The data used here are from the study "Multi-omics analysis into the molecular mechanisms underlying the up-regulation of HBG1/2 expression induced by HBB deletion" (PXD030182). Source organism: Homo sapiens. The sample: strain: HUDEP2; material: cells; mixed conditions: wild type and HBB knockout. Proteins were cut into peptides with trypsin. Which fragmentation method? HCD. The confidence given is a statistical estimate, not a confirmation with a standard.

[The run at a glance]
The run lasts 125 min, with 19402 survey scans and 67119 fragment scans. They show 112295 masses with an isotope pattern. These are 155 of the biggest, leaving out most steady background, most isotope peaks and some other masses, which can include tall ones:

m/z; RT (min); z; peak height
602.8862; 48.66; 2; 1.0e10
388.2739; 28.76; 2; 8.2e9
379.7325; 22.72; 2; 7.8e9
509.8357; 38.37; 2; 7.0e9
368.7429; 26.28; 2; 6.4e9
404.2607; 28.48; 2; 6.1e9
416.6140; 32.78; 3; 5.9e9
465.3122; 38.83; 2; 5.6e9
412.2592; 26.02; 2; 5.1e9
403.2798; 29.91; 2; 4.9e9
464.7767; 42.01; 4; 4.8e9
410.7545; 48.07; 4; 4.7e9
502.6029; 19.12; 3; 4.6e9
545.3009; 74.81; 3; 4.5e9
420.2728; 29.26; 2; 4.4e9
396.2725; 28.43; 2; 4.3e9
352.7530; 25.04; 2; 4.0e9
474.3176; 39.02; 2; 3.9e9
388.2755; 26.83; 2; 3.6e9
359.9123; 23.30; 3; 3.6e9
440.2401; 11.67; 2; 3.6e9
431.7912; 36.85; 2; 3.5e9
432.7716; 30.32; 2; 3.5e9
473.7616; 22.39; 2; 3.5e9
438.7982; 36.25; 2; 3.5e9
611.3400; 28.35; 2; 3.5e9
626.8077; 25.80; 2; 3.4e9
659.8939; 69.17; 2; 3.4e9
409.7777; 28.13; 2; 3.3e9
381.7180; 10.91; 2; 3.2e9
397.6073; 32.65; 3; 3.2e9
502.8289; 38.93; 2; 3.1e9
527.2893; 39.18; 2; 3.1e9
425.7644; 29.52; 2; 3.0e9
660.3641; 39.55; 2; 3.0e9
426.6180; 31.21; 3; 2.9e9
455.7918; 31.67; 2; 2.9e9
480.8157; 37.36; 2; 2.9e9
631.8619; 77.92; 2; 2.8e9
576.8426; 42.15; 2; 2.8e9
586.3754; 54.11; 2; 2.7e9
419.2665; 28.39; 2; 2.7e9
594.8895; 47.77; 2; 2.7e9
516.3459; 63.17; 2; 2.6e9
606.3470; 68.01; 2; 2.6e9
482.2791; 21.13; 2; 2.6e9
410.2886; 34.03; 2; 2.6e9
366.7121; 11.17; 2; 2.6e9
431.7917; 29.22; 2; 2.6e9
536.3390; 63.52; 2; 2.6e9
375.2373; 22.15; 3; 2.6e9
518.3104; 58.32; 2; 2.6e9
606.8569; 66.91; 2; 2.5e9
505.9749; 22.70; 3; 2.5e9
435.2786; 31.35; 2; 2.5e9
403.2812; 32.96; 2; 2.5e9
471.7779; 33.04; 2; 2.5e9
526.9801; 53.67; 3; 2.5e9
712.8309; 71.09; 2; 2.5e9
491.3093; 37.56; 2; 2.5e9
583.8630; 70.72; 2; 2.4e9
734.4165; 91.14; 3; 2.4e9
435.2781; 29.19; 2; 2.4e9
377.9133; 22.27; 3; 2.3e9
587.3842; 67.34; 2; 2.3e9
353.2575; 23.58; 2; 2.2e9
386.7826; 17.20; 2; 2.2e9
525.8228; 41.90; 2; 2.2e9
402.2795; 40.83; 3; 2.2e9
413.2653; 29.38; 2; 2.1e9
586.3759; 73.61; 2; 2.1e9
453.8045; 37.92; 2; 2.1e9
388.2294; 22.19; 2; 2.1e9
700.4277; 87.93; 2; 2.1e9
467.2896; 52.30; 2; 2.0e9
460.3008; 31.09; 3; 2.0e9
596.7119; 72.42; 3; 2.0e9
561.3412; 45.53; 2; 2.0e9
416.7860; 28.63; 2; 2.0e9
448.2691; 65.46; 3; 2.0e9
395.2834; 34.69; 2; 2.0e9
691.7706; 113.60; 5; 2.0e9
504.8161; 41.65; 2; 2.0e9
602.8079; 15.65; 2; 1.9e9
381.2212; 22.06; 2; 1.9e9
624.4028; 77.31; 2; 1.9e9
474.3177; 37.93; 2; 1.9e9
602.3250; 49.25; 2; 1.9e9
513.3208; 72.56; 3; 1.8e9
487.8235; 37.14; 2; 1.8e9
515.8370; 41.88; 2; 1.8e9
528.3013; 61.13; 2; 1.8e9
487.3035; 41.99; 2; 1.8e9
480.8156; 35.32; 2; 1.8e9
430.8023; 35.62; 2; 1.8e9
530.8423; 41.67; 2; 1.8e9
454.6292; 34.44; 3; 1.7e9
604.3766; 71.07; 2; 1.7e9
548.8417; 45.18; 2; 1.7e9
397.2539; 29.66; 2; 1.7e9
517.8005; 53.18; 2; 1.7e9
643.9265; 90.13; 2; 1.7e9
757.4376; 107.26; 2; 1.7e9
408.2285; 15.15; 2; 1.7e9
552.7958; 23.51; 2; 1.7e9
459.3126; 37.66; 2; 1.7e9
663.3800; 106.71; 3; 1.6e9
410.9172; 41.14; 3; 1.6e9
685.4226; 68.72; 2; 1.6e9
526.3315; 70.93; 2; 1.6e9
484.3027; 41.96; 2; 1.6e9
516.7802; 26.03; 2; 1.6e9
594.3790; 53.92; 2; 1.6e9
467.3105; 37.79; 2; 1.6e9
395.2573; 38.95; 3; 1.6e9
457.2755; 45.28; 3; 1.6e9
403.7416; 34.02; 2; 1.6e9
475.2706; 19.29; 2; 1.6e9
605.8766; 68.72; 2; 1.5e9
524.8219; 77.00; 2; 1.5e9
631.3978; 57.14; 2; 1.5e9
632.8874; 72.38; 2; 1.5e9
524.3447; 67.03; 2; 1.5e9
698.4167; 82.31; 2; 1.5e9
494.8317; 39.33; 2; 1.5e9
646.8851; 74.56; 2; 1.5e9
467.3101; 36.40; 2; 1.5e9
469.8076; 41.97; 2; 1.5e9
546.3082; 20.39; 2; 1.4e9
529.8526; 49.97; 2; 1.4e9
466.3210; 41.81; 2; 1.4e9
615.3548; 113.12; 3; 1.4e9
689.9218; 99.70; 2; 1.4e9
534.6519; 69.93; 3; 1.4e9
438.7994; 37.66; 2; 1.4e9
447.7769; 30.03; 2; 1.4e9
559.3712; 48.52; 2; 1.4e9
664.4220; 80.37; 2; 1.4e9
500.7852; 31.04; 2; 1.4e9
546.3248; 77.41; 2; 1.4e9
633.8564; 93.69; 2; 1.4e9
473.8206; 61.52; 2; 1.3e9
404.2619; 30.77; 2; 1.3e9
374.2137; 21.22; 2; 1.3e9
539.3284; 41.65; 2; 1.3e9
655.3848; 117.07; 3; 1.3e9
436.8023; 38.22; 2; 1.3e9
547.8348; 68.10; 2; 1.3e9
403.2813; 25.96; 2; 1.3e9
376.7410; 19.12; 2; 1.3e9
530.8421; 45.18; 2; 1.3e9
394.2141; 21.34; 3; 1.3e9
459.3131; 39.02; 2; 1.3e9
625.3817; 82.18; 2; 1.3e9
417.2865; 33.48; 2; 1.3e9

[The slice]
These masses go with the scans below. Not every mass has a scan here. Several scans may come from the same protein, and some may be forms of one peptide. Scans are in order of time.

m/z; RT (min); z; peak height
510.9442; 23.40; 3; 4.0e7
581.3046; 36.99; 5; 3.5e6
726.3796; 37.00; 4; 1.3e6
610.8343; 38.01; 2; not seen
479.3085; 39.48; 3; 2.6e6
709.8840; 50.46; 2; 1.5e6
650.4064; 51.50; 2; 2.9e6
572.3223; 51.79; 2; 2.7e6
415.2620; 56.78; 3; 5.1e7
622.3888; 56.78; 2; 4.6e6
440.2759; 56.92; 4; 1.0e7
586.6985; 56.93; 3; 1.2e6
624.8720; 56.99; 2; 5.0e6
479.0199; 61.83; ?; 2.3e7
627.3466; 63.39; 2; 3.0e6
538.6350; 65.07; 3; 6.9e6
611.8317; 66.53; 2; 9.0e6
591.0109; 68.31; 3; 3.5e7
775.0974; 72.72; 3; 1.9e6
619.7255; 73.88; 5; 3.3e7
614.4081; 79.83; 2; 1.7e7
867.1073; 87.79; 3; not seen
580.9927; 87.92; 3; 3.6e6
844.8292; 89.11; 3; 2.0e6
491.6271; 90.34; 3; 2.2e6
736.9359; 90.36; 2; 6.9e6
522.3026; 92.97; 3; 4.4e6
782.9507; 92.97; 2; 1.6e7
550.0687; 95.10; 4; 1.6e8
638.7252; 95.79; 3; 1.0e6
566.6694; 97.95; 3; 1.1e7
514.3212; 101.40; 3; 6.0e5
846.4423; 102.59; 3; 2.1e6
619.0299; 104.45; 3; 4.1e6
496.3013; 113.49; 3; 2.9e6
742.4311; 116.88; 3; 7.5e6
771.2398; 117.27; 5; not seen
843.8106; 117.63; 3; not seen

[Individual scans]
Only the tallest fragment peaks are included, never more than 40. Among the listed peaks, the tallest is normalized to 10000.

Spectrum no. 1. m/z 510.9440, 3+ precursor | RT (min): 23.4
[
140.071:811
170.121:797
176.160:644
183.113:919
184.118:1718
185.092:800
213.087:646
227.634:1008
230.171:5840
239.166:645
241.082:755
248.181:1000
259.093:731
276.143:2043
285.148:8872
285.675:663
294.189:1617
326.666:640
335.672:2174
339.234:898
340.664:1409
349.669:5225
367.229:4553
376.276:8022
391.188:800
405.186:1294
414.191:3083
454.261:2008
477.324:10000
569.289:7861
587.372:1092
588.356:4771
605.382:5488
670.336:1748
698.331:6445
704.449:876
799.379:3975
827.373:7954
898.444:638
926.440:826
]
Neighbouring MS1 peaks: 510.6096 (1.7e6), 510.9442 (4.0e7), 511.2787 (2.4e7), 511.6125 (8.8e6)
Matched peaks: 184.118: b1++, 227.634: b2++, 230.171: whole tag, 239.166: y2++, 241.082: int EE-H2O, 259.093: int EE, 276.143: b3-H2O++, 285.148: b3++, 294.189: y3-H2O++, 339.234: a1, 340.664: b4-H2O++, 349.669: b4++, 367.229: b1, 376.276: y1, 405.186: b5-H2O++, 414.191: b5++, 454.261: b2, 477.324: y2, 569.289: b3, 587.372: y3-H2O, 588.356: y3-NH3, 605.382: y3, 670.336: a4, 698.331: b4, 704.449: y4, 799.379: a5, 827.373: b5, 898.444: a6, 926.440: b6
Best match: (tmt)-HSDEEVQTK(tmt)
Est. probability: 99%
Alternatives: -
From: Nipped-B-like protein (NIPBL, Q6KC79)

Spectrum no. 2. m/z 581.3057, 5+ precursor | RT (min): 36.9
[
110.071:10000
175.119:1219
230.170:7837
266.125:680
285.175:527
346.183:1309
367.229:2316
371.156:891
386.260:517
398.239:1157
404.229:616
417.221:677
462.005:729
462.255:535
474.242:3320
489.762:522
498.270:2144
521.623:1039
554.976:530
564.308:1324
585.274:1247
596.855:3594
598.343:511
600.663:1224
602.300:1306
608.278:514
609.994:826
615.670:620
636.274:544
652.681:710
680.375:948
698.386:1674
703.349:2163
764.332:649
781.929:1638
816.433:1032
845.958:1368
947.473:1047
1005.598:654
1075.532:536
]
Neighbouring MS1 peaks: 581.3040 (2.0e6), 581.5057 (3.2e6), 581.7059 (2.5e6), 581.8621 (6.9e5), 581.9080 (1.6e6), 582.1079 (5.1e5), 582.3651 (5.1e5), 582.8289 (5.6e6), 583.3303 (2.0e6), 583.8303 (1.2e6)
Matched peaks: 110.071: imm. H, 175.119: y1, 230.170: whole tag, 266.125: int QH, 346.183: y3, 367.229: b1, 371.156: int PGTD, 398.239: b6+++, 417.221: y4, 474.242: y5, 498.270: b2, 521.623: b10+++, 564.308: b11+++, 585.274: y6-NH3, 596.855: b6++, 602.300: y6, 609.994: b12+++, 636.274: int PGTDQH, 652.681: b13+++, 680.375: b4-H2O, 698.386: b4, 703.349: y7, 781.929: b10++, 816.433: y8, 845.958: b11++, 947.473: y9, 1075.532: y10
Best match: (tmt)-HMVTHK(tmt)PGTDQHQMLTQGAGNR
Est. probability: 99%
Alternatives: -
From: Zinc finger E-box-binding homeobox 2 (ZEB2, O60315)

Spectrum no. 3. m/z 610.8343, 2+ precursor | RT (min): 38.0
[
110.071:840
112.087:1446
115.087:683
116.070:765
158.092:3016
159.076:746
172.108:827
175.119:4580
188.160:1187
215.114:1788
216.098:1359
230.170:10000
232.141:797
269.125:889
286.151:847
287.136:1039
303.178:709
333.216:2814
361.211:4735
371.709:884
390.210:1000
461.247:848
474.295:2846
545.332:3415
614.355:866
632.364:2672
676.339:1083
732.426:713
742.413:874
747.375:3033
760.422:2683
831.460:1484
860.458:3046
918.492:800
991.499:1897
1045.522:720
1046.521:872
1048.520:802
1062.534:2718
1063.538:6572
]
Matched peaks: 112.087: imm. R-NH3, 158.092: y1-NH3, 159.076: int AS, 175.119: y1, 215.114: y2-NH3, 216.098: int SQ, 230.170: whole tag, 232.141: y2, 269.125: int ASQ-H2O, 286.151: y3-NH3, 287.136: int ASQ, 303.178: y3, 333.216: a1, 361.211: b1, 390.210: y4, 461.247: y5, 474.295: b2, 545.332: b3, 614.355: b4-H2O, 632.364: b4, 676.339: y7, 732.426: a5, 742.413: b5-H2O, 747.375: y8, 760.422: b5, 831.460: b6, 860.458: y9, 918.492: b7
Best match: (tmt)-MLASQASAGR
Est. probability: 99%
Alternatives: -
From: Integrator complex subunit 1 (INTS1, Q8N201)

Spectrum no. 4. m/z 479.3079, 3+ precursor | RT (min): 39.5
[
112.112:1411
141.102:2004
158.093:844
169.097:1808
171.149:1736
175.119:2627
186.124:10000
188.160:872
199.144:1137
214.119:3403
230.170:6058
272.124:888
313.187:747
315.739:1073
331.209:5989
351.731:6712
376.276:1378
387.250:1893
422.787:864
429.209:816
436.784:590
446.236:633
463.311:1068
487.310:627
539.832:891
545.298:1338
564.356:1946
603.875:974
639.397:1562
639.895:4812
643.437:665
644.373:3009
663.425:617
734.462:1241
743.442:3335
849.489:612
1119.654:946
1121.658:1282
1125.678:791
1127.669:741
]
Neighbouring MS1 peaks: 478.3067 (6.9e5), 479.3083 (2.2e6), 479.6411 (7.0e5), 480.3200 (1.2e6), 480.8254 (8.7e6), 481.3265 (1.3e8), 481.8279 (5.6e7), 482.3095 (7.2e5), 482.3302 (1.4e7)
Matched peaks: 230.170: whole tag, 351.731: b2++, 376.276: y1, 387.250: b3++, 436.784: b4++, 463.311: y2, 487.310: b5++, 564.356: y3, 663.425: y4, 734.462: y5, 849.489: y6
Best match: (tmt)-K(tmt)DAVTSK(tmt)
Est. probability: 99%
Alternatives: -
From: Nipped-B-like protein (NIPBL, Q6KC79)

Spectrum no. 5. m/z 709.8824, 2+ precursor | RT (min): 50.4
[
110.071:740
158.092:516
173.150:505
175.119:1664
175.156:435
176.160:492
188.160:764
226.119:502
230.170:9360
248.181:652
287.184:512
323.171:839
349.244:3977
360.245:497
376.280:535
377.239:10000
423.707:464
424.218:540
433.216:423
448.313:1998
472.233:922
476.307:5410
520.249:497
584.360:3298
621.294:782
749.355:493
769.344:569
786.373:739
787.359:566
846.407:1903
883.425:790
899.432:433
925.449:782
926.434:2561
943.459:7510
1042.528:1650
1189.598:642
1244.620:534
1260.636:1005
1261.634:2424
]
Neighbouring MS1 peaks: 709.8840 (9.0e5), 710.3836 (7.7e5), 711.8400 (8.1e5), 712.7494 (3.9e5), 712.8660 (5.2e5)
Matched peaks: 158.092: y1-NH3, 175.119: y1, 226.119: int PQ, 230.170: whole tag, 323.171: int PPQ, 349.244: a1, 377.239: b1, 423.707: y8++, 424.218: int PPQT, 433.216: y4, 448.313: a2, 472.233: y9++, 476.307: b2, 520.249: y5, 621.294: y6, 749.355: y7, 846.407: y8, 925.449: y9-H2O, 926.434: y9-NH3, 943.459: y9, 1042.528: y10
Best match: (tmt)-FVPPQTSSGNR
Est. probability: 99%
Alternatives: -
From: Nipped-B-like protein (NIPBL, Q6KC79)

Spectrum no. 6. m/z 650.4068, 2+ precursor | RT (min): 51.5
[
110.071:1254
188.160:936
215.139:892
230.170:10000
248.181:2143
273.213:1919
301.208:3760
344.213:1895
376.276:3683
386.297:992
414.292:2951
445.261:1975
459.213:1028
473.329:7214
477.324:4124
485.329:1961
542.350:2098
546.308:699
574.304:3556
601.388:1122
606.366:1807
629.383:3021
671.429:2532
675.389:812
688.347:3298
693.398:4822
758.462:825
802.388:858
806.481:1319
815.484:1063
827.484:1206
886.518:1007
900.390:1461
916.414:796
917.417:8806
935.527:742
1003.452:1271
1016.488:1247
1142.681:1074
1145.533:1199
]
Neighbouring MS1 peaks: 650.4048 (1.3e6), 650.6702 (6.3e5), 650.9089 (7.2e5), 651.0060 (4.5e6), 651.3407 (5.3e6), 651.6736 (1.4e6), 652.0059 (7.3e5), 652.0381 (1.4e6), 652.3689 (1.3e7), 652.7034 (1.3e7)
Matched peaks: 230.170: whole tag, 273.213: a1, 301.208: b1, 376.276: y1, 386.297: a2, 414.292: b2, 473.329: y2, 485.329: b3, 542.350: b4, 601.388: a5, 629.383: b5, 671.429: y4, 758.462: y5, 815.484: y6, 827.484: b7, 886.518: y7
Best match: (tmt)-ALAGSPTPK(tmt)
Est. probability: 99%
Alternatives: -
From: Protein Wiz (WIZ, O95785)

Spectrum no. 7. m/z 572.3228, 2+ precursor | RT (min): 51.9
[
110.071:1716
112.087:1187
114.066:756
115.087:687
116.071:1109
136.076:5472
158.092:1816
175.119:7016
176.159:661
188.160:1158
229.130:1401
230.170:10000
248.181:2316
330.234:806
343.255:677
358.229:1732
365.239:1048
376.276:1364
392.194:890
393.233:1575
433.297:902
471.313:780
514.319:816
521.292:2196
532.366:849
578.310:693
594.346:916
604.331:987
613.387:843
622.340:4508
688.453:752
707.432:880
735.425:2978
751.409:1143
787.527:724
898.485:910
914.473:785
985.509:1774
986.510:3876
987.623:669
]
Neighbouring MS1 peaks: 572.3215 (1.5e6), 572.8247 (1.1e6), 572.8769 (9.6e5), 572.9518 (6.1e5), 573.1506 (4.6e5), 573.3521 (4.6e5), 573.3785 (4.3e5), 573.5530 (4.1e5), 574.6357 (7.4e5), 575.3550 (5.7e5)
Matched peaks: 112.087: imm. R-NH3, 136.076: imm. Y, 158.092: y1-NH3, 175.119: y1, 229.130: y2-NH3, 230.170: whole tag, 365.239: a1, 392.194: y3-NH3, 393.233: b1, 521.292: b2, 594.346: a3, 604.331: b3-H2O, 622.340: b3, 707.432: a4, 735.425: b4, 751.409: y6, 898.485: b5
Best match: (tmt)-YQTLYAR
Est. probability: 99%
Alternatives: -
From: Spindle and kinetochore-associated protein 2 (SKA2, Q8WVK7)
Likely also present: (tmt)-QVGVVGK(tmt), charge 2, m/z 572.88; its peaks: 376.276: y1, 433.297: y2, 514.319: b3, 532.366: y3, 613.387: b4, 688.453: y5, 787.527: y6

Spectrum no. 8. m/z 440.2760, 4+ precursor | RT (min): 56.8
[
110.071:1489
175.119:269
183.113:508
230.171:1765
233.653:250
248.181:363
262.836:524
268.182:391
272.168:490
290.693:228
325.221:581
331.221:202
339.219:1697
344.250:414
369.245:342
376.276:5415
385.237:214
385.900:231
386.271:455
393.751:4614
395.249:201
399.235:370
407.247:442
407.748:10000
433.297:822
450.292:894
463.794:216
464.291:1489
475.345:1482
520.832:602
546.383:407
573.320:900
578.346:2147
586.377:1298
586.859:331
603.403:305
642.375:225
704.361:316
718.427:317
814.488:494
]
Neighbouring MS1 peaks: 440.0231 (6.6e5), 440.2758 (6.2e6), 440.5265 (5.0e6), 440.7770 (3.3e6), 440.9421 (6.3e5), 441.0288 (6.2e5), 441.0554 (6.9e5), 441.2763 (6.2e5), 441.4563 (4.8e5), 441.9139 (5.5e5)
Matched peaks: 110.071: imm. H, 230.171: whole tag, 233.653: b2-NH3++, 272.168: b5+++, 290.693: b3++, 339.219: b4++, 376.276: y1, 385.900: b8+++, 386.271: b1, 399.235: b5-NH3++, 407.748: b5++, 463.794: y6-H2O++, 464.291: b6++, 475.345: y2, 520.832: b7++, 578.346: b8++, 586.377: y3-NH3, 603.403: y3, 642.375: b9++, 718.427: y4, 814.488: b5
Best match: (tmt)-RPPPHILDQVK(tmt)
Est. probability: 99%
Alternatives: -
From: Integrator complex subunit 1 (INTS1, Q8N201)

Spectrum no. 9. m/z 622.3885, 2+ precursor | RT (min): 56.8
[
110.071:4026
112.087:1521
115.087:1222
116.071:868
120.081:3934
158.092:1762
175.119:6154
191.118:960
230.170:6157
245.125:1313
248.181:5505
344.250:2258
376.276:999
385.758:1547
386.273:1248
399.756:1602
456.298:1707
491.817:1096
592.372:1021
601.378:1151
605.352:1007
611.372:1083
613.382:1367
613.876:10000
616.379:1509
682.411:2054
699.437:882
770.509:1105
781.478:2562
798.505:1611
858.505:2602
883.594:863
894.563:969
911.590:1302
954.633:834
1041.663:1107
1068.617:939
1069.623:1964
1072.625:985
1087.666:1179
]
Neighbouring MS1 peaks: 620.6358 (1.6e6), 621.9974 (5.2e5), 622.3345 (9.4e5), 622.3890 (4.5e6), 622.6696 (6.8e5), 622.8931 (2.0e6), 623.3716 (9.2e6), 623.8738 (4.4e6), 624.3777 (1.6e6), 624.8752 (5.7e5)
Matched peaks: 112.087: imm. R-NH3, 158.092: y1-NH3, 175.119: y1, 230.170: whole tag, 245.125: y2-NH3, 386.273: b1, 399.756: b5++, 456.298: b6++, 491.817: b7++, 611.372: b3-NH3, 613.382: precursor-H2O++, 613.876: precursor-NH3++, 616.379: y6, 682.411: b4-NH3, 699.437: b4, 770.509: a5, 781.478: b5-NH3, 798.505: b5, 858.505: y8, 883.594: a6, 894.563: b6-NH3, 911.590: b6
Best match: (tmt)-RLEAVLASR
Est. probability: 99%
Alternatives: -
From: Nucleolar complex protein 4 homolog (NOC4L, Q9BVI4)

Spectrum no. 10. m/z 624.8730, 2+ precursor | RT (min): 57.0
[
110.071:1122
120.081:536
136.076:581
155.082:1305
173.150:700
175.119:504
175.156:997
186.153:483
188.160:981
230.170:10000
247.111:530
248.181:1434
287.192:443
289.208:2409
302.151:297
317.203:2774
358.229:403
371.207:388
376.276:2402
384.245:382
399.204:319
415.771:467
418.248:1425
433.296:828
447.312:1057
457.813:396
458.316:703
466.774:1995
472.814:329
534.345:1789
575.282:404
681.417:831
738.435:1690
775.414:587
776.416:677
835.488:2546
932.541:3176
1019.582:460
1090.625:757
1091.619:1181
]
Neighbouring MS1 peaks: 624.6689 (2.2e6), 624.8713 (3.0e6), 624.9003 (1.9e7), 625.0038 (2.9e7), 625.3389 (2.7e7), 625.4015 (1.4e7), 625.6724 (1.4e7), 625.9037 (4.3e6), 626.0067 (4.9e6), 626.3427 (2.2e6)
Matched peaks: 120.081: imm. F, 155.082: int PG, 230.170: whole tag, 289.208: a1, 302.151: int PGF, 317.203: b1, 376.276: y1, 399.204: int PPGF, 418.248: y6++, 447.312: y2, 466.774: y7++, 534.345: y3, 681.417: y4, 738.435: y5, 835.488: y6, 932.541: y7
Best match: (tmt)-SPPGFSAK(tmt)
Est. probability: 99%
Alternatives: -
From: Protein Wiz (WIZ, O95785)

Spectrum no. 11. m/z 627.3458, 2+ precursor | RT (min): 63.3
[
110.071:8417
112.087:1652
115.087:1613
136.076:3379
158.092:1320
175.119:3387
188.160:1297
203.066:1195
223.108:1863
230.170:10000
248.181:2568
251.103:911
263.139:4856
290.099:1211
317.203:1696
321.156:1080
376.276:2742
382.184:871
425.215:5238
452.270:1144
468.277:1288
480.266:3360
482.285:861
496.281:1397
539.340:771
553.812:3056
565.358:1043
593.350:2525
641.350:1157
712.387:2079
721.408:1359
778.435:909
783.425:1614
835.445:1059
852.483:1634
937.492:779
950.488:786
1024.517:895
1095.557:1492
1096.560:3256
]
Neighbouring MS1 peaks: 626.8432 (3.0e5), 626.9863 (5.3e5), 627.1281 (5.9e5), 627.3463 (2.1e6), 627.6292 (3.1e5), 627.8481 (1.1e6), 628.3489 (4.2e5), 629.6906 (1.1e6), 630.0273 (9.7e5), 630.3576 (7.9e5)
Matched peaks: 112.087: imm. R-NH3, 136.076: imm. Y, 230.170: whole tag, 263.139: y2, 317.203: b1, 452.270: a2, 480.266: b2, 496.281: b7++, 565.358: a3, 593.350: b3, 721.408: b4, 778.435: b5, 835.445: b6, 937.492: y8
Best match: (tmt)-SYIQGGRPF
Est. probability: 99%
Alternatives: -
From: Protein Wiz (WIZ, O95785)

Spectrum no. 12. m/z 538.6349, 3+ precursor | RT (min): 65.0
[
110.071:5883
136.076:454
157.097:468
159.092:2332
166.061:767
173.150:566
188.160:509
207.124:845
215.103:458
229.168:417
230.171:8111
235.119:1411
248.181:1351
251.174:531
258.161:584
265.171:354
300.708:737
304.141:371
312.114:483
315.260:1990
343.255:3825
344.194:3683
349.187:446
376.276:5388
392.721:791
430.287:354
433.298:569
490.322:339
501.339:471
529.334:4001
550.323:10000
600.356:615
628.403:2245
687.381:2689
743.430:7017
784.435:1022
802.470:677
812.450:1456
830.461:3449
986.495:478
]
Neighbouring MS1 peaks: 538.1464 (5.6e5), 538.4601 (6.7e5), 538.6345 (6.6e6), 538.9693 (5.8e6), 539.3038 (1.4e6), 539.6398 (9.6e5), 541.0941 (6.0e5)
Matched peaks: 110.071: imm. H, 159.092: imm. W, 207.124: int PH-CO, 215.103: int VD, 230.171: whole tag, 235.119: int PH, 312.114: int HC[+71.0371], 315.260: a1, 343.255: b1, 344.194: y3++, 376.276: y1, 392.721: y4++, 501.339: a2, 529.334: b2, 550.323: y2, 628.403: b3, 687.381: y3, 743.430: b4, 784.435: y4, 802.470: a5, 812.450: b5-H2O, 830.461: b5, 986.495: y6
Best match: [+229.1629]-IWVDSPHC[+71.0371]K[+229.1629]
Est. probability: 90%
Alternatives: -
From: Integrator complex subunit 1 (INTS1, Q8N201)

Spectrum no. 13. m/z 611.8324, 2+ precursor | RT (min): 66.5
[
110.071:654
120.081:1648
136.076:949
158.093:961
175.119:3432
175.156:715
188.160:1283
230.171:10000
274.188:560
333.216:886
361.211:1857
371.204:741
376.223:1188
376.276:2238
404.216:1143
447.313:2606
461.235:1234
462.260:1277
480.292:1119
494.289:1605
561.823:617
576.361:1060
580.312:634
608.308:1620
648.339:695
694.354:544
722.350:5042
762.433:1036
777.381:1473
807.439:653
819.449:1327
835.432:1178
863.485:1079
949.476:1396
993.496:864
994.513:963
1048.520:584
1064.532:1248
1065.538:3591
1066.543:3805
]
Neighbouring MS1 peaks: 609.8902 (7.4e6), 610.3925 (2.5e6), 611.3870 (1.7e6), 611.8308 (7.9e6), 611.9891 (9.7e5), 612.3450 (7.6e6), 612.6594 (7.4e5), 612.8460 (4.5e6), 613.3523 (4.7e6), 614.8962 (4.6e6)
Matched peaks: 120.081: imm. F, 158.093: y1-NH3, 175.119: y1, 230.171: whole tag, 274.188: y2, 371.204: y3-NH3, 376.223: a1, 404.216: b1, 461.235: b2, 580.312: a3, 608.308: b3, 694.354: a4, 722.350: b4, 762.433: y6, 807.439: a5, 819.449: y7, 835.432: b5, 949.476: b6
Best match: [+229.1629]-C[+71.0371]GFNINVR
Est. probability: 90%
Alternatives: -
From: DNA-directed RNA polymerase I subunit RPA12 (POLR1H, Q9P1U0)

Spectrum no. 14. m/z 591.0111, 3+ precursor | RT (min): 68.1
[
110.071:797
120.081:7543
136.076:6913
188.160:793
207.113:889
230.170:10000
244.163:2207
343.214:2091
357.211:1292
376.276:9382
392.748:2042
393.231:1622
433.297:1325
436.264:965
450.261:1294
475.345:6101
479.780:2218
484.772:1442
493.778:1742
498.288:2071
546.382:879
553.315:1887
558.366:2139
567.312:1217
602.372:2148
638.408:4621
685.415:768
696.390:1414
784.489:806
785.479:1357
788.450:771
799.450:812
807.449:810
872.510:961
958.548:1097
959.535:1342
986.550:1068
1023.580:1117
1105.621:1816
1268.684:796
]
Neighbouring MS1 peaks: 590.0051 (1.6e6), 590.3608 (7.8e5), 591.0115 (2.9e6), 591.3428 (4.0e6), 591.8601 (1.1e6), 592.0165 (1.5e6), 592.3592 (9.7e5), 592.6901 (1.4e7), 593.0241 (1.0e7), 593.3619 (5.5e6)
Matched peaks: 120.081: imm. F, 136.076: imm. Y, 230.170: whole tag, 357.211: b4++, 376.276: y1, 450.261: b6++, 475.345: y2, 484.772: b7-H2O++, 493.778: b7++, 498.288: b2-NH3, 567.312: b8++, 638.408: y3, 696.390: b4-NH3, 785.479: y4, 872.510: y5, 958.548: a7, 959.535: y6, 986.550: b7
Best match: (tmt)-REPTVSSFYVK(tmt)
Est. probability: 99%
Alternatives: -
From: Nucleolar complex protein 4 homolog (NOC4L, Q9BVI4)

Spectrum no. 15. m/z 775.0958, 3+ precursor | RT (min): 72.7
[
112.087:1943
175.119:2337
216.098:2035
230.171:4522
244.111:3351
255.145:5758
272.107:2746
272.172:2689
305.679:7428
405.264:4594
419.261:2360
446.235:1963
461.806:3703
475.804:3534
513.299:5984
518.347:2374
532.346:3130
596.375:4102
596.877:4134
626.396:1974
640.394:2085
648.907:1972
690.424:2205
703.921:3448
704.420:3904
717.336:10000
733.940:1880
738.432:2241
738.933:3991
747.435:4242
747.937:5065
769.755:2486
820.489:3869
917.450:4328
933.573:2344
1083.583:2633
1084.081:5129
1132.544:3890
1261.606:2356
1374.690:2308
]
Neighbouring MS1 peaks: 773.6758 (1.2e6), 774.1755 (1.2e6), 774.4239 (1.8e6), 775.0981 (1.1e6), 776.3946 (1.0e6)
Matched peaks: 112.087: imm. R-NH3, 175.119: y1, 216.098: int QS, 230.171: whole tag, 244.111: int PC[+71.0371]-CO, 255.145: y2-NH3, 272.107: int PC[+71.0371], 272.172: y2, 305.679: b4-NH3++, 419.261: b6++, 446.235: y4, 475.804: b7++, 513.299: b3-NH3, 532.346: b8++, 596.375: b9++, 596.877: b9++ M+1, 703.921: b11++, 704.420: b11++ M+1, 717.336: y6, 738.432: b12-H2O++, 738.933: b12-H2O++ M+1, 747.435: b12++, 747.937: b12++ M+1, 820.489: b6-NH3, 917.450: y8, 933.573: b7-NH3, 1132.544: y10
Best match: [+229.1629]-GSRPPLILQSQSLPC[+71.0371]SSPR
Est. probability: 90%
Alternatives: -
From: Nipped-B-like protein (NIPBL, Q6KC79)

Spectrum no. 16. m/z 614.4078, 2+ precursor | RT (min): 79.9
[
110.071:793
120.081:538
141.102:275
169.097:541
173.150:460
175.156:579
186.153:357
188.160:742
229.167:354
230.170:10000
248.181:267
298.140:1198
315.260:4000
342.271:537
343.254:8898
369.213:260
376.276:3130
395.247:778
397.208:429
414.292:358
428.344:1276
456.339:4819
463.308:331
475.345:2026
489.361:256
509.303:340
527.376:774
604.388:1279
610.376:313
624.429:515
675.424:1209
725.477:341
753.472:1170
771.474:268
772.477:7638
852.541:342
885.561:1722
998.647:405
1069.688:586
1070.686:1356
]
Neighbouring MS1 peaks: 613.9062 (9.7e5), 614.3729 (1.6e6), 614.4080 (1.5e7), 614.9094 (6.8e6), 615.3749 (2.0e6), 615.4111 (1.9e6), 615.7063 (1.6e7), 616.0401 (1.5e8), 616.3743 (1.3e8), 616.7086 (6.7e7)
Matched peaks: 141.102: int PA-CO, 169.097: int PA, 230.170: whole tag, 298.140: int PAE, 315.260: a1, 343.254: b1, 376.276: y1, 397.208: int PAEV, 428.344: a2, 456.339: b2, 475.345: y2, 604.388: y3, 624.429: b4, 675.424: y4, 725.477: a5, 753.472: b5, 772.477: y5, 852.541: b6, 885.561: y6
Best match: (tmt)-LLPAEVK(tmt)
Est. probability: 99%
Alternatives: -
From: Protein Wiz (WIZ, O95785)

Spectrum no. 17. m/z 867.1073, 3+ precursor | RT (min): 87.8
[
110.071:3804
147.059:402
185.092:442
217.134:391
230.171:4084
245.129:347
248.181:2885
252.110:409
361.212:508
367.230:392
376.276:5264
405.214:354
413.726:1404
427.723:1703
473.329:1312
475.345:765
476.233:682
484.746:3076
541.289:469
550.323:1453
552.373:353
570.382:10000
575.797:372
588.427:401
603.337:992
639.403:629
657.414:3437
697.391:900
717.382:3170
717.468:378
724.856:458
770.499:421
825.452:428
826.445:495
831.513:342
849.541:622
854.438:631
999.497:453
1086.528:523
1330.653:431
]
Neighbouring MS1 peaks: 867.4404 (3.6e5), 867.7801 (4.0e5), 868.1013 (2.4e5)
Matched peaks: 110.071: imm. H, 217.134: int PF-CO, 230.171: whole tag, 245.129: int PF, 252.110: int NH, 361.212: b1, 376.276: y1, 427.723: b5++, 476.233: b6-NH3++, 484.746: b6++, 541.289: b7++, 550.323: y2, 575.797: b8-H2O++, 603.337: b3, 697.391: y3, 717.382: b4, 825.452: y4, 826.445: a5, 854.438: b5, 999.497: y5, 1086.528: y6, 1330.653: y8
Best match: [+229.1629]-MIENHNISTPFSC[+71.0371]QFC[+71.0371]K[+229.1629]
Est. probability: 90%
Alternatives: -
From: Zinc finger E-box-binding homeobox 2 (ZEB2, O60315)

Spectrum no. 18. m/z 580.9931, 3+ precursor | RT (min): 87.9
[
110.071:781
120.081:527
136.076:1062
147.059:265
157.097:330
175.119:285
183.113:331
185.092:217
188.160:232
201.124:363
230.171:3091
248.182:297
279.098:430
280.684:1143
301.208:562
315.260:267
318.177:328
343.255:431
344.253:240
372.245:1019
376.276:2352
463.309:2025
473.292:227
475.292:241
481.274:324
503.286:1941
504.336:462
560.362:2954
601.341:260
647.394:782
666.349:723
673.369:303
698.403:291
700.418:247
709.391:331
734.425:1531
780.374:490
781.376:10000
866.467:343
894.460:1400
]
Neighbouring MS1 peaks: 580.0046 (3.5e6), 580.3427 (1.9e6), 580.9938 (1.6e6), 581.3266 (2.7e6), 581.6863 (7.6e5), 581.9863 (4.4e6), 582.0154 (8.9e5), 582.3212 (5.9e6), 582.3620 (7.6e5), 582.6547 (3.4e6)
Matched peaks: 136.076: imm. Y, 157.097: int SP-CO, 183.113: int IS-H2O, 185.092: int SP, 201.124: int IS, 230.171: whole tag, 279.098: int YD, 280.684: y3++, 301.208: b1, 344.253: a2, 372.245: b2, 376.276: y1, 463.309: y2, 475.292: a3, 503.286: b3, 560.362: y3, 647.394: y4, 666.349: b4, 734.425: y5, 781.376: b5, 866.467: a6, 894.460: b6
Best match: (tmt)-AAMYDIISSPSK(tmt)
Est. probability: 99%
Alternatives: -
From: Nipped-B-like protein (NIPBL, Q6KC79)

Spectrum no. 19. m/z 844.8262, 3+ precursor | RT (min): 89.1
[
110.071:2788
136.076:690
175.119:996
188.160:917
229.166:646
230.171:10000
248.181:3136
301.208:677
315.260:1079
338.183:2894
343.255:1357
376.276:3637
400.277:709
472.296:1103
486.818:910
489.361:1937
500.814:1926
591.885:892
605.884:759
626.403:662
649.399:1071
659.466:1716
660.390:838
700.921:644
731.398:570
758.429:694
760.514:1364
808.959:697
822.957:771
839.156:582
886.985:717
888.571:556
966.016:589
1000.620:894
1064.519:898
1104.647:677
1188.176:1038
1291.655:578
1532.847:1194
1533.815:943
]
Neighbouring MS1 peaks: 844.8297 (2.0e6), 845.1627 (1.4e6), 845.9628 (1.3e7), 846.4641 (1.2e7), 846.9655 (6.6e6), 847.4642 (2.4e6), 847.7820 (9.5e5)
Matched peaks: 230.171: whole tag, 315.260: a1, 343.255: b1, 376.276: y1, 472.296: b2, 489.361: y2, 500.814: b5++, 605.884: b7++, 649.399: b8++, 659.466: y4, 758.429: b10++, 760.514: y5, 822.957: b11++, 839.156: precursor-NH3+++, 886.985: b12++, 888.571: y6, 966.016: b14++, 1000.620: b5, 1104.647: y8, 1532.847: y12
Best match: (tmt)-LENGK(tmt)PLSMSEQTGLLK(tmt)
Est. probability: 99%
Alternatives: -
From: Zinc finger E-box-binding homeobox 2 (ZEB2, O60315)

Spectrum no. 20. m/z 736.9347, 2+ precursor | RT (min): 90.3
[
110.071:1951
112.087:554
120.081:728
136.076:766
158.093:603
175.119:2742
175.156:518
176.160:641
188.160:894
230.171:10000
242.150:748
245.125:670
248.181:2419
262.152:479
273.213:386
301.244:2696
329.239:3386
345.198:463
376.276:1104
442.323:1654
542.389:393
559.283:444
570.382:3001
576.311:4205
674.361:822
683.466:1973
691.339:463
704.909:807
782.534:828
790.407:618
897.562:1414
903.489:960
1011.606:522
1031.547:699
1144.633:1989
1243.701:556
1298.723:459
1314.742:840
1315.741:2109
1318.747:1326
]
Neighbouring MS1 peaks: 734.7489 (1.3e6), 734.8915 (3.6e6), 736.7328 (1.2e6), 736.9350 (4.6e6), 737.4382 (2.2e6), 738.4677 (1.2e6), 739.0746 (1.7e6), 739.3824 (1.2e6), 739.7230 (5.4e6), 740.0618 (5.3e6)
Matched peaks: 112.087: imm. R-NH3, 158.093: y1-NH3, 175.119: y1, 230.171: whole tag, 242.150: int LQ, 245.125: y2-NH3, 262.152: y2, 301.244: a1, 329.239: b1, 442.323: b2, 542.389: a3, 559.283: y5-NH3, 570.382: b3, 576.311: y5, 683.466: b4, 691.339: y6, 782.534: b5, 790.407: y7, 897.562: b6, 903.489: y8, 1011.606: b7, 1031.547: y9, 1144.633: y10
Best match: (tmt)-VLQIVDNTVSR
Est. probability: 99%
Alternatives: -
From: Zinc finger E-box-binding homeobox 2 (ZEB2, O60315)

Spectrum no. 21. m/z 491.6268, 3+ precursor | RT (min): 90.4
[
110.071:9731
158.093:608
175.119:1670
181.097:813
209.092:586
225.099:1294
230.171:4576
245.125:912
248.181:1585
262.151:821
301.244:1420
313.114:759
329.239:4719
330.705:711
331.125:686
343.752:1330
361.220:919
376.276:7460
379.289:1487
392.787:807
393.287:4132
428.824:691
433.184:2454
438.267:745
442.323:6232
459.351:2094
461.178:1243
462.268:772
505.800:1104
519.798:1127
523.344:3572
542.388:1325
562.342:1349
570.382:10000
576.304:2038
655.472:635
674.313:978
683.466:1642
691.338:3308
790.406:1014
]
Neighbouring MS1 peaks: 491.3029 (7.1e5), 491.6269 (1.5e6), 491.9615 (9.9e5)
Same neutral mass as scan 20, at another charge and at about the same time. Recurring here: that scan's b1, b2, b3, b4, y1, y2, y6 and y7.
Matched peaks: 158.093: y1-NH3, 175.119: y1, 230.171: whole tag, 245.125: y2-NH3, 262.151: y2, 301.244: a1, 313.114: int DNT-H2O, 329.239: b1, 331.125: int DNT, 361.220: y3, 442.323: b2, 462.268: y4, 542.388: a3, 570.382: b3, 655.472: a4, 674.313: y6-NH3, 683.466: b4, 691.338: y6, 790.406: y7
Best match: (tmt)-VLQIVDNTVSR
Est. probability: 99%
Alternatives: -
From: Zinc finger E-box-binding homeobox 2 (ZEB2, O60315)

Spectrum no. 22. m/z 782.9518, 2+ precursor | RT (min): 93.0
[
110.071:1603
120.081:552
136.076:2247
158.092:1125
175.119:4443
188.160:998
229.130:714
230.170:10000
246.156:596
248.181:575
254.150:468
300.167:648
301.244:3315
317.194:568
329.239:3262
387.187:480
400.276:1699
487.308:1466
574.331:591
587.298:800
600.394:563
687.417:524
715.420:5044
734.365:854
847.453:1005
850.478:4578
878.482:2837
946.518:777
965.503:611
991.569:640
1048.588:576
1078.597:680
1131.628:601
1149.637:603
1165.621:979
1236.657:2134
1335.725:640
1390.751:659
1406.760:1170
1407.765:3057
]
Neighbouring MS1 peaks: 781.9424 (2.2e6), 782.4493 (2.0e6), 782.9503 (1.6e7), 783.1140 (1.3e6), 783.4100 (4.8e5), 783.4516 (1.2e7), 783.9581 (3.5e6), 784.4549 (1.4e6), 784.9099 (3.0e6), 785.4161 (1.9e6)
Matched peaks: 136.076: imm. Y, 158.092: y1-NH3, 175.119: y1, 229.130: y2-NH3, 230.170: whole tag, 246.156: y2, 300.167: y3-NH3, 301.244: a1, 317.194: y3, 329.239: b1, 387.187: int ASLD, 400.276: b2, 487.308: b3, 574.331: y6, 600.394: b4, 687.417: y7, 715.420: b5, 850.478: y8, 878.482: b6, 965.503: y9, 991.569: b7, 1048.588: b8, 1078.597: y10, 1131.628: b9-H2O, 1149.637: b9, 1165.621: y11, 1236.657: y12
Best match: (tmt)-VASLDYLGTVAAR
Est. probability: 99%
Alternatives: -
From: Nipped-B-like protein (NIPBL, Q6KC79)

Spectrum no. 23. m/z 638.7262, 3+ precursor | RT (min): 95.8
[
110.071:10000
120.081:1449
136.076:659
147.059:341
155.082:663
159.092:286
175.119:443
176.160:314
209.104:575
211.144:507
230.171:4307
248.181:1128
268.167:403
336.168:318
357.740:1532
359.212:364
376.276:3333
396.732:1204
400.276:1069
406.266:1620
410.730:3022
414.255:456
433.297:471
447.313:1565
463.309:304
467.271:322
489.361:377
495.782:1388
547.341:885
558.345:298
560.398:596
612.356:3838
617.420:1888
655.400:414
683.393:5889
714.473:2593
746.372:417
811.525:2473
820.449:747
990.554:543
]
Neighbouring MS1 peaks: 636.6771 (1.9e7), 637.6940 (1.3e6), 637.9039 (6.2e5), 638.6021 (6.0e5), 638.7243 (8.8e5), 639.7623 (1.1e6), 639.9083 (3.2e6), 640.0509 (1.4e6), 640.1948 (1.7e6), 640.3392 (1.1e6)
Matched peaks: 110.071: imm. H, 155.082: int PG, 209.104: int AH, 211.144: int LP, 230.171: whole tag, 268.167: int GLP, 357.740: y5++, 376.276: y1, 400.276: b2, 406.266: y6++, 410.730: b6++, 447.313: y2, 467.271: b7++, 495.782: b8++, 560.398: y3, 612.356: b4, 617.420: y4, 655.400: a5, 683.393: b5, 714.473: y5, 811.525: y6, 820.449: b6, 990.554: b8
Best match: (tmt)-GLPDAHLGLPPGLAK(tmt)
Est. probability: 99%
Alternatives: -
From: Protein Wiz (WIZ, O95785)

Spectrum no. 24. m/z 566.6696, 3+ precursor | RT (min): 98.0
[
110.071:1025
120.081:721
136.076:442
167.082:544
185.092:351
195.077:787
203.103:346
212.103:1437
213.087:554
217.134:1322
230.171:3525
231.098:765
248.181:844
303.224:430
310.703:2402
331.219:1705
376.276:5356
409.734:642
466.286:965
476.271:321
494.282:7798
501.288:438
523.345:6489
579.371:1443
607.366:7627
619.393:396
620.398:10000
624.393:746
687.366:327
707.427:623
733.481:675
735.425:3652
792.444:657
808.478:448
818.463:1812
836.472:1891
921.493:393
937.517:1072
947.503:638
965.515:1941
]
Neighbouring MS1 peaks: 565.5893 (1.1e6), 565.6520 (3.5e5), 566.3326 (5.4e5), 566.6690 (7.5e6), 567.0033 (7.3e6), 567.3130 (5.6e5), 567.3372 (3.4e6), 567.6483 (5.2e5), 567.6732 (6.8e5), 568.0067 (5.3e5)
Matched peaks: 120.081: imm. F, 136.076: imm. Y, 203.103: int TE-CO, 213.087: int TE-H2O, 230.171: whole tag, 231.098: int TE, 303.224: a1, 310.703: y3++, 331.219: b1, 376.276: y1, 466.286: a2, 476.271: b2-H2O, 494.282: b2, 523.345: y2, 579.371: a3, 607.366: b3, 620.398: y3, 707.427: a4, 733.481: y4, 735.425: b4, 808.478: a5, 818.463: b5-H2O, 836.472: b5, 937.517: a6, 947.503: b6-H2O, 965.515: b6
Best match: (tmt)-TYIQTELPFK(tmt)
Est. probability: 99%
Alternatives: -
From: Protein Wiz (WIZ, O95785)

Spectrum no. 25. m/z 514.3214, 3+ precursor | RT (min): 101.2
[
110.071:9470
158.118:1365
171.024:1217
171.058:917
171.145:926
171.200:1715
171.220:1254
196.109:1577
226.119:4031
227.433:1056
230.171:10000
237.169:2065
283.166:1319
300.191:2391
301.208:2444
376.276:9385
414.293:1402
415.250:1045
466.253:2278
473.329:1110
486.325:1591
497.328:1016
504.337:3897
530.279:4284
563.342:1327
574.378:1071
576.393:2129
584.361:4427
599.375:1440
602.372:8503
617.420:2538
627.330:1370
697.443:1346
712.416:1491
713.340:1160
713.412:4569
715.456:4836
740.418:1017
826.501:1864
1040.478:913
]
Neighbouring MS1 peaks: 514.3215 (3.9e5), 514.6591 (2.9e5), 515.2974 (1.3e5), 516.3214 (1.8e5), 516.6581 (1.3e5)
Matched peaks: 230.171: whole tag, 237.169: y2++, 300.191: y4++, 301.208: b1, 376.276: y1, 414.293: b2, 473.329: y2, 497.328: b3-H2O, 574.378: a4, 584.361: b4-H2O, 599.375: y4, 602.372: b4, 697.443: b5-H2O, 713.412: y6, 715.456: b5, 826.501: y7
Best match: (tmt)-AITSLLGGGS(-h2o)PK(tmt)
Est. probability: 85%
Alternatives: -
From: Nipped-B-like protein (NIPBL, Q6KC79)

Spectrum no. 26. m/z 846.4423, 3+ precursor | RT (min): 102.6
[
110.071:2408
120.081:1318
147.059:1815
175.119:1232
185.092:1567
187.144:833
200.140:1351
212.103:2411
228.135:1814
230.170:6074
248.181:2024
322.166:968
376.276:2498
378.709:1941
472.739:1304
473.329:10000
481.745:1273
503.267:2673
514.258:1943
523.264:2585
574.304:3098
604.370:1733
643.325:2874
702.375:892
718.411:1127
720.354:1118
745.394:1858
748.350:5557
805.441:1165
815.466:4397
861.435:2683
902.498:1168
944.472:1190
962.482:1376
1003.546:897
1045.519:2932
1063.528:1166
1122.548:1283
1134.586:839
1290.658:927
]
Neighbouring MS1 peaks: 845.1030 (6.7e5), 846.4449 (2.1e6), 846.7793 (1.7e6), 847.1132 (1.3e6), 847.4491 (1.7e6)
Matched peaks: 185.092: int SP, 200.140: int IN-CO, 212.103: int PN, 228.135: int IN, 230.170: whole tag, 376.276: y1, 473.329: y2, 503.267: b3, 574.304: b4, 604.370: y3, 718.411: y4, 720.354: a5, 748.350: b5, 815.466: y5, 861.435: b6, 902.498: y6, 944.472: b7-H2O, 962.482: b7, 1003.546: y7, 1045.519: b8-H2O, 1063.528: b8, 1134.586: y8, 1290.658: b10
Best match: [+229.1629]-SADAC[+71.0371]LTTINIMTSPNMPK[+229.1629]
Est. probability: 90%
Alternatives: -
From: Nipped-B-like protein (NIPBL, Q6KC79)

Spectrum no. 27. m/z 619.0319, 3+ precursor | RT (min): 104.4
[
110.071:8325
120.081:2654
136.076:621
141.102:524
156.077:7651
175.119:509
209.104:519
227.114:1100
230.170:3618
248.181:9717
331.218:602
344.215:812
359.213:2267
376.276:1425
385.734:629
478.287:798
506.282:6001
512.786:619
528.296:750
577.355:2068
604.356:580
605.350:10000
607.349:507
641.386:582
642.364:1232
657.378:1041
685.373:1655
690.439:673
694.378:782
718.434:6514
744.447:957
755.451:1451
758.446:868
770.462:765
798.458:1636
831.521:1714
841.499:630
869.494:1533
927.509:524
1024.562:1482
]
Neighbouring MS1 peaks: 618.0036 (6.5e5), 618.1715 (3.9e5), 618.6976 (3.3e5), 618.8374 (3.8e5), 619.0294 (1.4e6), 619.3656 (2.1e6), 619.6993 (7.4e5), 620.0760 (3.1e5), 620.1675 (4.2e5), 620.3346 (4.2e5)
Matched peaks: nothing assigned
Best match: none found

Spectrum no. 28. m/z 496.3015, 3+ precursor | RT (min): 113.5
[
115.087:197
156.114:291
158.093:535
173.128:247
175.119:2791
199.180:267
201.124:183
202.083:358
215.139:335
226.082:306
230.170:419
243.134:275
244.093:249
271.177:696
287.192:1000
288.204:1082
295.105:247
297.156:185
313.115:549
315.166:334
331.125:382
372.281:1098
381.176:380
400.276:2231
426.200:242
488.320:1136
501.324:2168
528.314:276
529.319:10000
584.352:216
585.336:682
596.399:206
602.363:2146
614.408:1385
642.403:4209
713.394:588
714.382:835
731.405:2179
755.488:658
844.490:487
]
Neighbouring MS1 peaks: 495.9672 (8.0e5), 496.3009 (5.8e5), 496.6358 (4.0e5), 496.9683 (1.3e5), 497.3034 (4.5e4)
Matched peaks: 158.093: y1-NH3, 173.128: int SL-CO, 175.119: y1, 201.124: int SL, 202.083: int NS, 215.139: int LE-CO, 226.082: int EN-H2O, 230.170: whole tag, 243.134: int LE, 244.093: int EN, 271.177: y2-NH3, 287.192: b1, 288.204: y2, 297.156: int NSL-H2O, 313.115: int ENS-H2O, 315.166: int NSL, 331.125: int ENS, 372.281: a2, 400.276: b2, 488.320: y4, 501.324: a3, 529.319: b3, 584.352: y5-H2O, 585.336: y5-NH3, 602.363: y5, 614.408: a4, 642.403: b4, 713.394: y6-H2O, 714.382: y6-NH3, 731.405: y6, 755.488: b5, 844.490: y7
Best match: (tmt)-GLELLENSLLR selected as M+1
Est. probability: 99%
Alternatives: -
From: Glomulin (GLMN, Q92990)

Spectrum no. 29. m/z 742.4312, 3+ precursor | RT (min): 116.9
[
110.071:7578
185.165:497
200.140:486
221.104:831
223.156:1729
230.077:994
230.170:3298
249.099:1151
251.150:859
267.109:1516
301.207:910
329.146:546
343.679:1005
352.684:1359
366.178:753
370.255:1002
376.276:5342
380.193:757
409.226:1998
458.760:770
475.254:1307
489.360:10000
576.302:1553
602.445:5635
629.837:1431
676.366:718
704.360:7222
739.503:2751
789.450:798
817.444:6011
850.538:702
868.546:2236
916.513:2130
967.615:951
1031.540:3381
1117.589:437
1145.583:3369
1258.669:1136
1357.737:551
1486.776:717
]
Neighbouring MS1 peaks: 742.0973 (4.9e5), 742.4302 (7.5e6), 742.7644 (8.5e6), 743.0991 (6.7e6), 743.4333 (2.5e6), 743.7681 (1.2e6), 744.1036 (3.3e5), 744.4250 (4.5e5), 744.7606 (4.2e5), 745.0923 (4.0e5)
Matched peaks: 110.071: imm. H, 223.156: int HI-CO, 230.077: int DN, 230.170: whole tag, 249.099: int EH-H2O, 251.150: int HI, 267.109: int EH, 301.207: b1, 329.146: int VDN, 366.178: int VEH, 370.255: y4++, 376.276: y1, 380.193: int EHI, 475.254: b2, 489.360: y2, 576.302: b3, 602.445: y3, 676.366: a4, 704.360: b4, 739.503: y4, 789.450: a5, 817.444: b5, 850.538: y5-H2O, 868.546: y5, 916.513: b6, 967.615: y6, 1031.540: b7, 1117.589: a8, 1145.583: b8, 1258.669: b9, 1357.737: b10, 1486.776: b11
Best match: [+229.1629]-AC[+71.0371]TQLVDNLVEHILK[+229.1629]
Est. probability: 90%
Alternatives: -
From: Nipped-B-like protein (NIPBL, Q6KC79)

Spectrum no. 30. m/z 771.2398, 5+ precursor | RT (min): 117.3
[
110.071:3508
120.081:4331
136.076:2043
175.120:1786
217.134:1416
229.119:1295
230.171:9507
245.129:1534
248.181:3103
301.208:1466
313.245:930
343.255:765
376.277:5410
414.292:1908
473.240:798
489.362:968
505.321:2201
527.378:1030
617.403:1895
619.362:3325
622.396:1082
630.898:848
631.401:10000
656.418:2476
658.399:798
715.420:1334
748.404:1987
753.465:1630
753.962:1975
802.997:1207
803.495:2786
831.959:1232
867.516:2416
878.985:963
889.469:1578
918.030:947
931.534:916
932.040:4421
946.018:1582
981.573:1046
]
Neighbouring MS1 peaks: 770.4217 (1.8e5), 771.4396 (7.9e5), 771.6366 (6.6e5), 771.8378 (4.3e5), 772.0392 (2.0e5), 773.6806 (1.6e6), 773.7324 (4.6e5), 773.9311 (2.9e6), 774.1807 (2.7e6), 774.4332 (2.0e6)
Matched peaks: 120.081: imm. F, 217.134: int PF-CO, 229.119: int VE, 230.171: whole tag, 245.129: int PF, 301.208: b1, 376.277: y1, 414.292: b2, 473.240: int PFVE, 505.321: y2, 527.378: b3, 619.362: y3, 622.396: b7-H2O++, 631.401: b7++, 656.418: b4, 748.404: y4, 753.465: b9++, 753.962: b9++ M+1, 802.997: b10++, 803.495: b5, 831.959: y10++, 867.516: b11++, 889.469: y11++, 932.040: b12++, 946.018: y12++, 981.573: b13++
Best match: (tmt)-ALIEFTK(tmt)PFVEEVIDNK(tmt)ENSLENEK(tmt)
Est. probability: 99%
Alternatives: -
From: Glomulin (GLMN, Q92990)

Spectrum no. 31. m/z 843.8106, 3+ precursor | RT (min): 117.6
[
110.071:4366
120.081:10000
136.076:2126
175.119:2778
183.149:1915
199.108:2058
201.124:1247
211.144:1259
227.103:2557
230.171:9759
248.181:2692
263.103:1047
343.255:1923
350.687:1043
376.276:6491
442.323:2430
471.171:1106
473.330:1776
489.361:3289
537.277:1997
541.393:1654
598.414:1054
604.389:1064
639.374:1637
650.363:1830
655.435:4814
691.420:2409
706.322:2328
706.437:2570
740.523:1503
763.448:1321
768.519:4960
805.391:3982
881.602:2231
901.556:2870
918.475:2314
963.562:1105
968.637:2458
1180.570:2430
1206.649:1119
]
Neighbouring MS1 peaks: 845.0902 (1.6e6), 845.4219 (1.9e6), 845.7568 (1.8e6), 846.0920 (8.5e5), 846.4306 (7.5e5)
Matched peaks: 120.081: imm. F, 175.119: y1, 230.171: whole tag, 343.255: b1, 442.323: b2, 471.171: int PEED, 537.277: y4, 541.393: b3, 598.414: b4, 650.363: y5, 655.435: b5, 740.523: a6, 763.448: y6, 768.519: b6, 881.602: b7, 963.562: y8, 968.637: b8, 1206.649: y10
Best match: (tmt)-LVVGGLLSPEEDQSLLLSQFR
Est. probability: 99%
Alternatives: -
From: Nucleolar complex protein 4 homolog (NOC4L, Q9BVI4)

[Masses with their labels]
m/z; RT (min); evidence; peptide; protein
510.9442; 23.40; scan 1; (tmt)-HSDEEVQTK(tmt); NIPBL
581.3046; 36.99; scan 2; (tmt)-HMVTHK(tmt)PGTDQHQMLTQGAGNR; ZEB2
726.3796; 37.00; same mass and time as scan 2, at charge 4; (tmt)-HMVTHK(tmt)PGTDQHQMLTQGAGNR; ZEB2
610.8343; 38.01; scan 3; (tmt)-MLASQASAGR; INTS1
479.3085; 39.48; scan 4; (tmt)-K(tmt)DAVTSK(tmt); NIPBL
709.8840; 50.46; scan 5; (tmt)-FVPPQTSSGNR; NIPBL
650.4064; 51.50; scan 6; (tmt)-ALAGSPTPK(tmt); WIZ
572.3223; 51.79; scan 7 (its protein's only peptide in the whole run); (tmt)-YQTLYAR; SKA2 (rests on one peptide)
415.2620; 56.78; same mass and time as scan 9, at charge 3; (tmt)-RLEAVLASR; NOC4L
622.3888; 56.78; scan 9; (tmt)-RLEAVLASR; NOC4L
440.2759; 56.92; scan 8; (tmt)-RPPPHILDQVK(tmt); INTS1
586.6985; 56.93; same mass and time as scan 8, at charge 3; (tmt)-RPPPHILDQVK(tmt); INTS1
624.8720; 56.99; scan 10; (tmt)-SPPGFSAK(tmt); WIZ
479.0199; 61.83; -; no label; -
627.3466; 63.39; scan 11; (tmt)-SYIQGGRPF; WIZ
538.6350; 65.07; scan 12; [+229.1629]-IWVDSPHC[+71.0371]K[+229.1629]; INTS1
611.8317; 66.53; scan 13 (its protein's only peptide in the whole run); [+229.1629]-C[+71.0371]GFNINVR; POLR1H (rests on one peptide)
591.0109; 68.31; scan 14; (tmt)-REPTVSSFYVK(tmt); NOC4L
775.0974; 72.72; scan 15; [+229.1629]-GSRPPLILQSQSLPC[+71.0371]SSPR; NIPBL
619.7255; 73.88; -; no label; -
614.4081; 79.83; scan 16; (tmt)-LLPAEVK(tmt); WIZ
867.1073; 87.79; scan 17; [+229.1629]-MIENHNISTPFSC[+71.0371]QFC[+71.0371]K[+229.1629]; ZEB2
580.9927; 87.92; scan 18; (tmt)-AAMYDIISSPSK(tmt); NIPBL
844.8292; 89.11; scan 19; (tmt)-LENGK(tmt)PLSMSEQTGLLK(tmt); ZEB2
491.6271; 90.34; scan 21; (tmt)-VLQIVDNTVSR; ZEB2
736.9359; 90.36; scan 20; (tmt)-VLQIVDNTVSR; ZEB2
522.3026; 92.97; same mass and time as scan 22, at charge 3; (tmt)-VASLDYLGTVAAR; NIPBL
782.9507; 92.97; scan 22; (tmt)-VASLDYLGTVAAR; NIPBL
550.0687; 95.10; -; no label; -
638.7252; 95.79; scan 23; (tmt)-GLPDAHLGLPPGLAK(tmt); WIZ
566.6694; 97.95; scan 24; (tmt)-TYIQTELPFK(tmt); WIZ
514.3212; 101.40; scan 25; (tmt)-AITSLLGGGS(-h2o)PK(tmt); NIPBL
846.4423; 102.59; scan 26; [+229.1629]-SADAC[+71.0371]LTTINIMTSPNMPK[+229.1629]; NIPBL
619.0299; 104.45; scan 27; no label; -
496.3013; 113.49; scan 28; (tmt)-GLELLENSLLR selected as M+1; GLMN
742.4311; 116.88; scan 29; [+229.1629]-AC[+71.0371]TQLVDNLVEHILK[+229.1629]; NIPBL
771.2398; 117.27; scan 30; (tmt)-ALIEFTK(tmt)PFVEEVIDNK(tmt)ENSLENEK(tmt); GLMN
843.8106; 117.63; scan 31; (tmt)-LVVGGLLSPEEDQSLLLSQFR; NOC4L

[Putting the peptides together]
- Scans 1, 4, 5, 15, 18, 22, 25, 26 and 29: 9 peptides of Nipped-B-like protein (NIPBL, Q6KC79). These scans cover residues 155-165, 290-308, 342-353, 1307-1325, 1607-1619, 1622-1628, 1970-1984, 2183-2191 and 2649-2660 of its 2804 residues.
- Scans 2, 17, 19, 20 and 21: 4 peptides of Zinc finger E-box-binding homeobox 2 (ZEB2, O60315). These scans cover residues 259-280, 373-389, 463-473 and 571-587 of its 1214 residues.
- Scans 3, 8 and 12: 3 peptides of Integrator complex subunit 1 (INTS1, Q8N201). These scans cover residues 239-247, 844-854 and 1483-1492 of its 2190 residues.
- Scans 6, 10, 11, 16, 23 and 24: 6 peptides of Protein Wiz (WIZ, O95785). These scans cover residues 919-933, 968-975, 992-1000, 1364-1370, 1373-1382 and 1454-1462 of its 1651 residues.
- Scans 9, 14 and 31: 3 peptides of Nucleolar complex protein 4 homolog (NOC4L, Q9BVI4). These scans cover residues 17-25, 152-172 and 222-232 of its 516 residues.
- Scans 28 and 30: 2 peptides of Glomulin (GLMN, Q92990). These scans cover residues 179-203 and 335-345 of its 594 residues.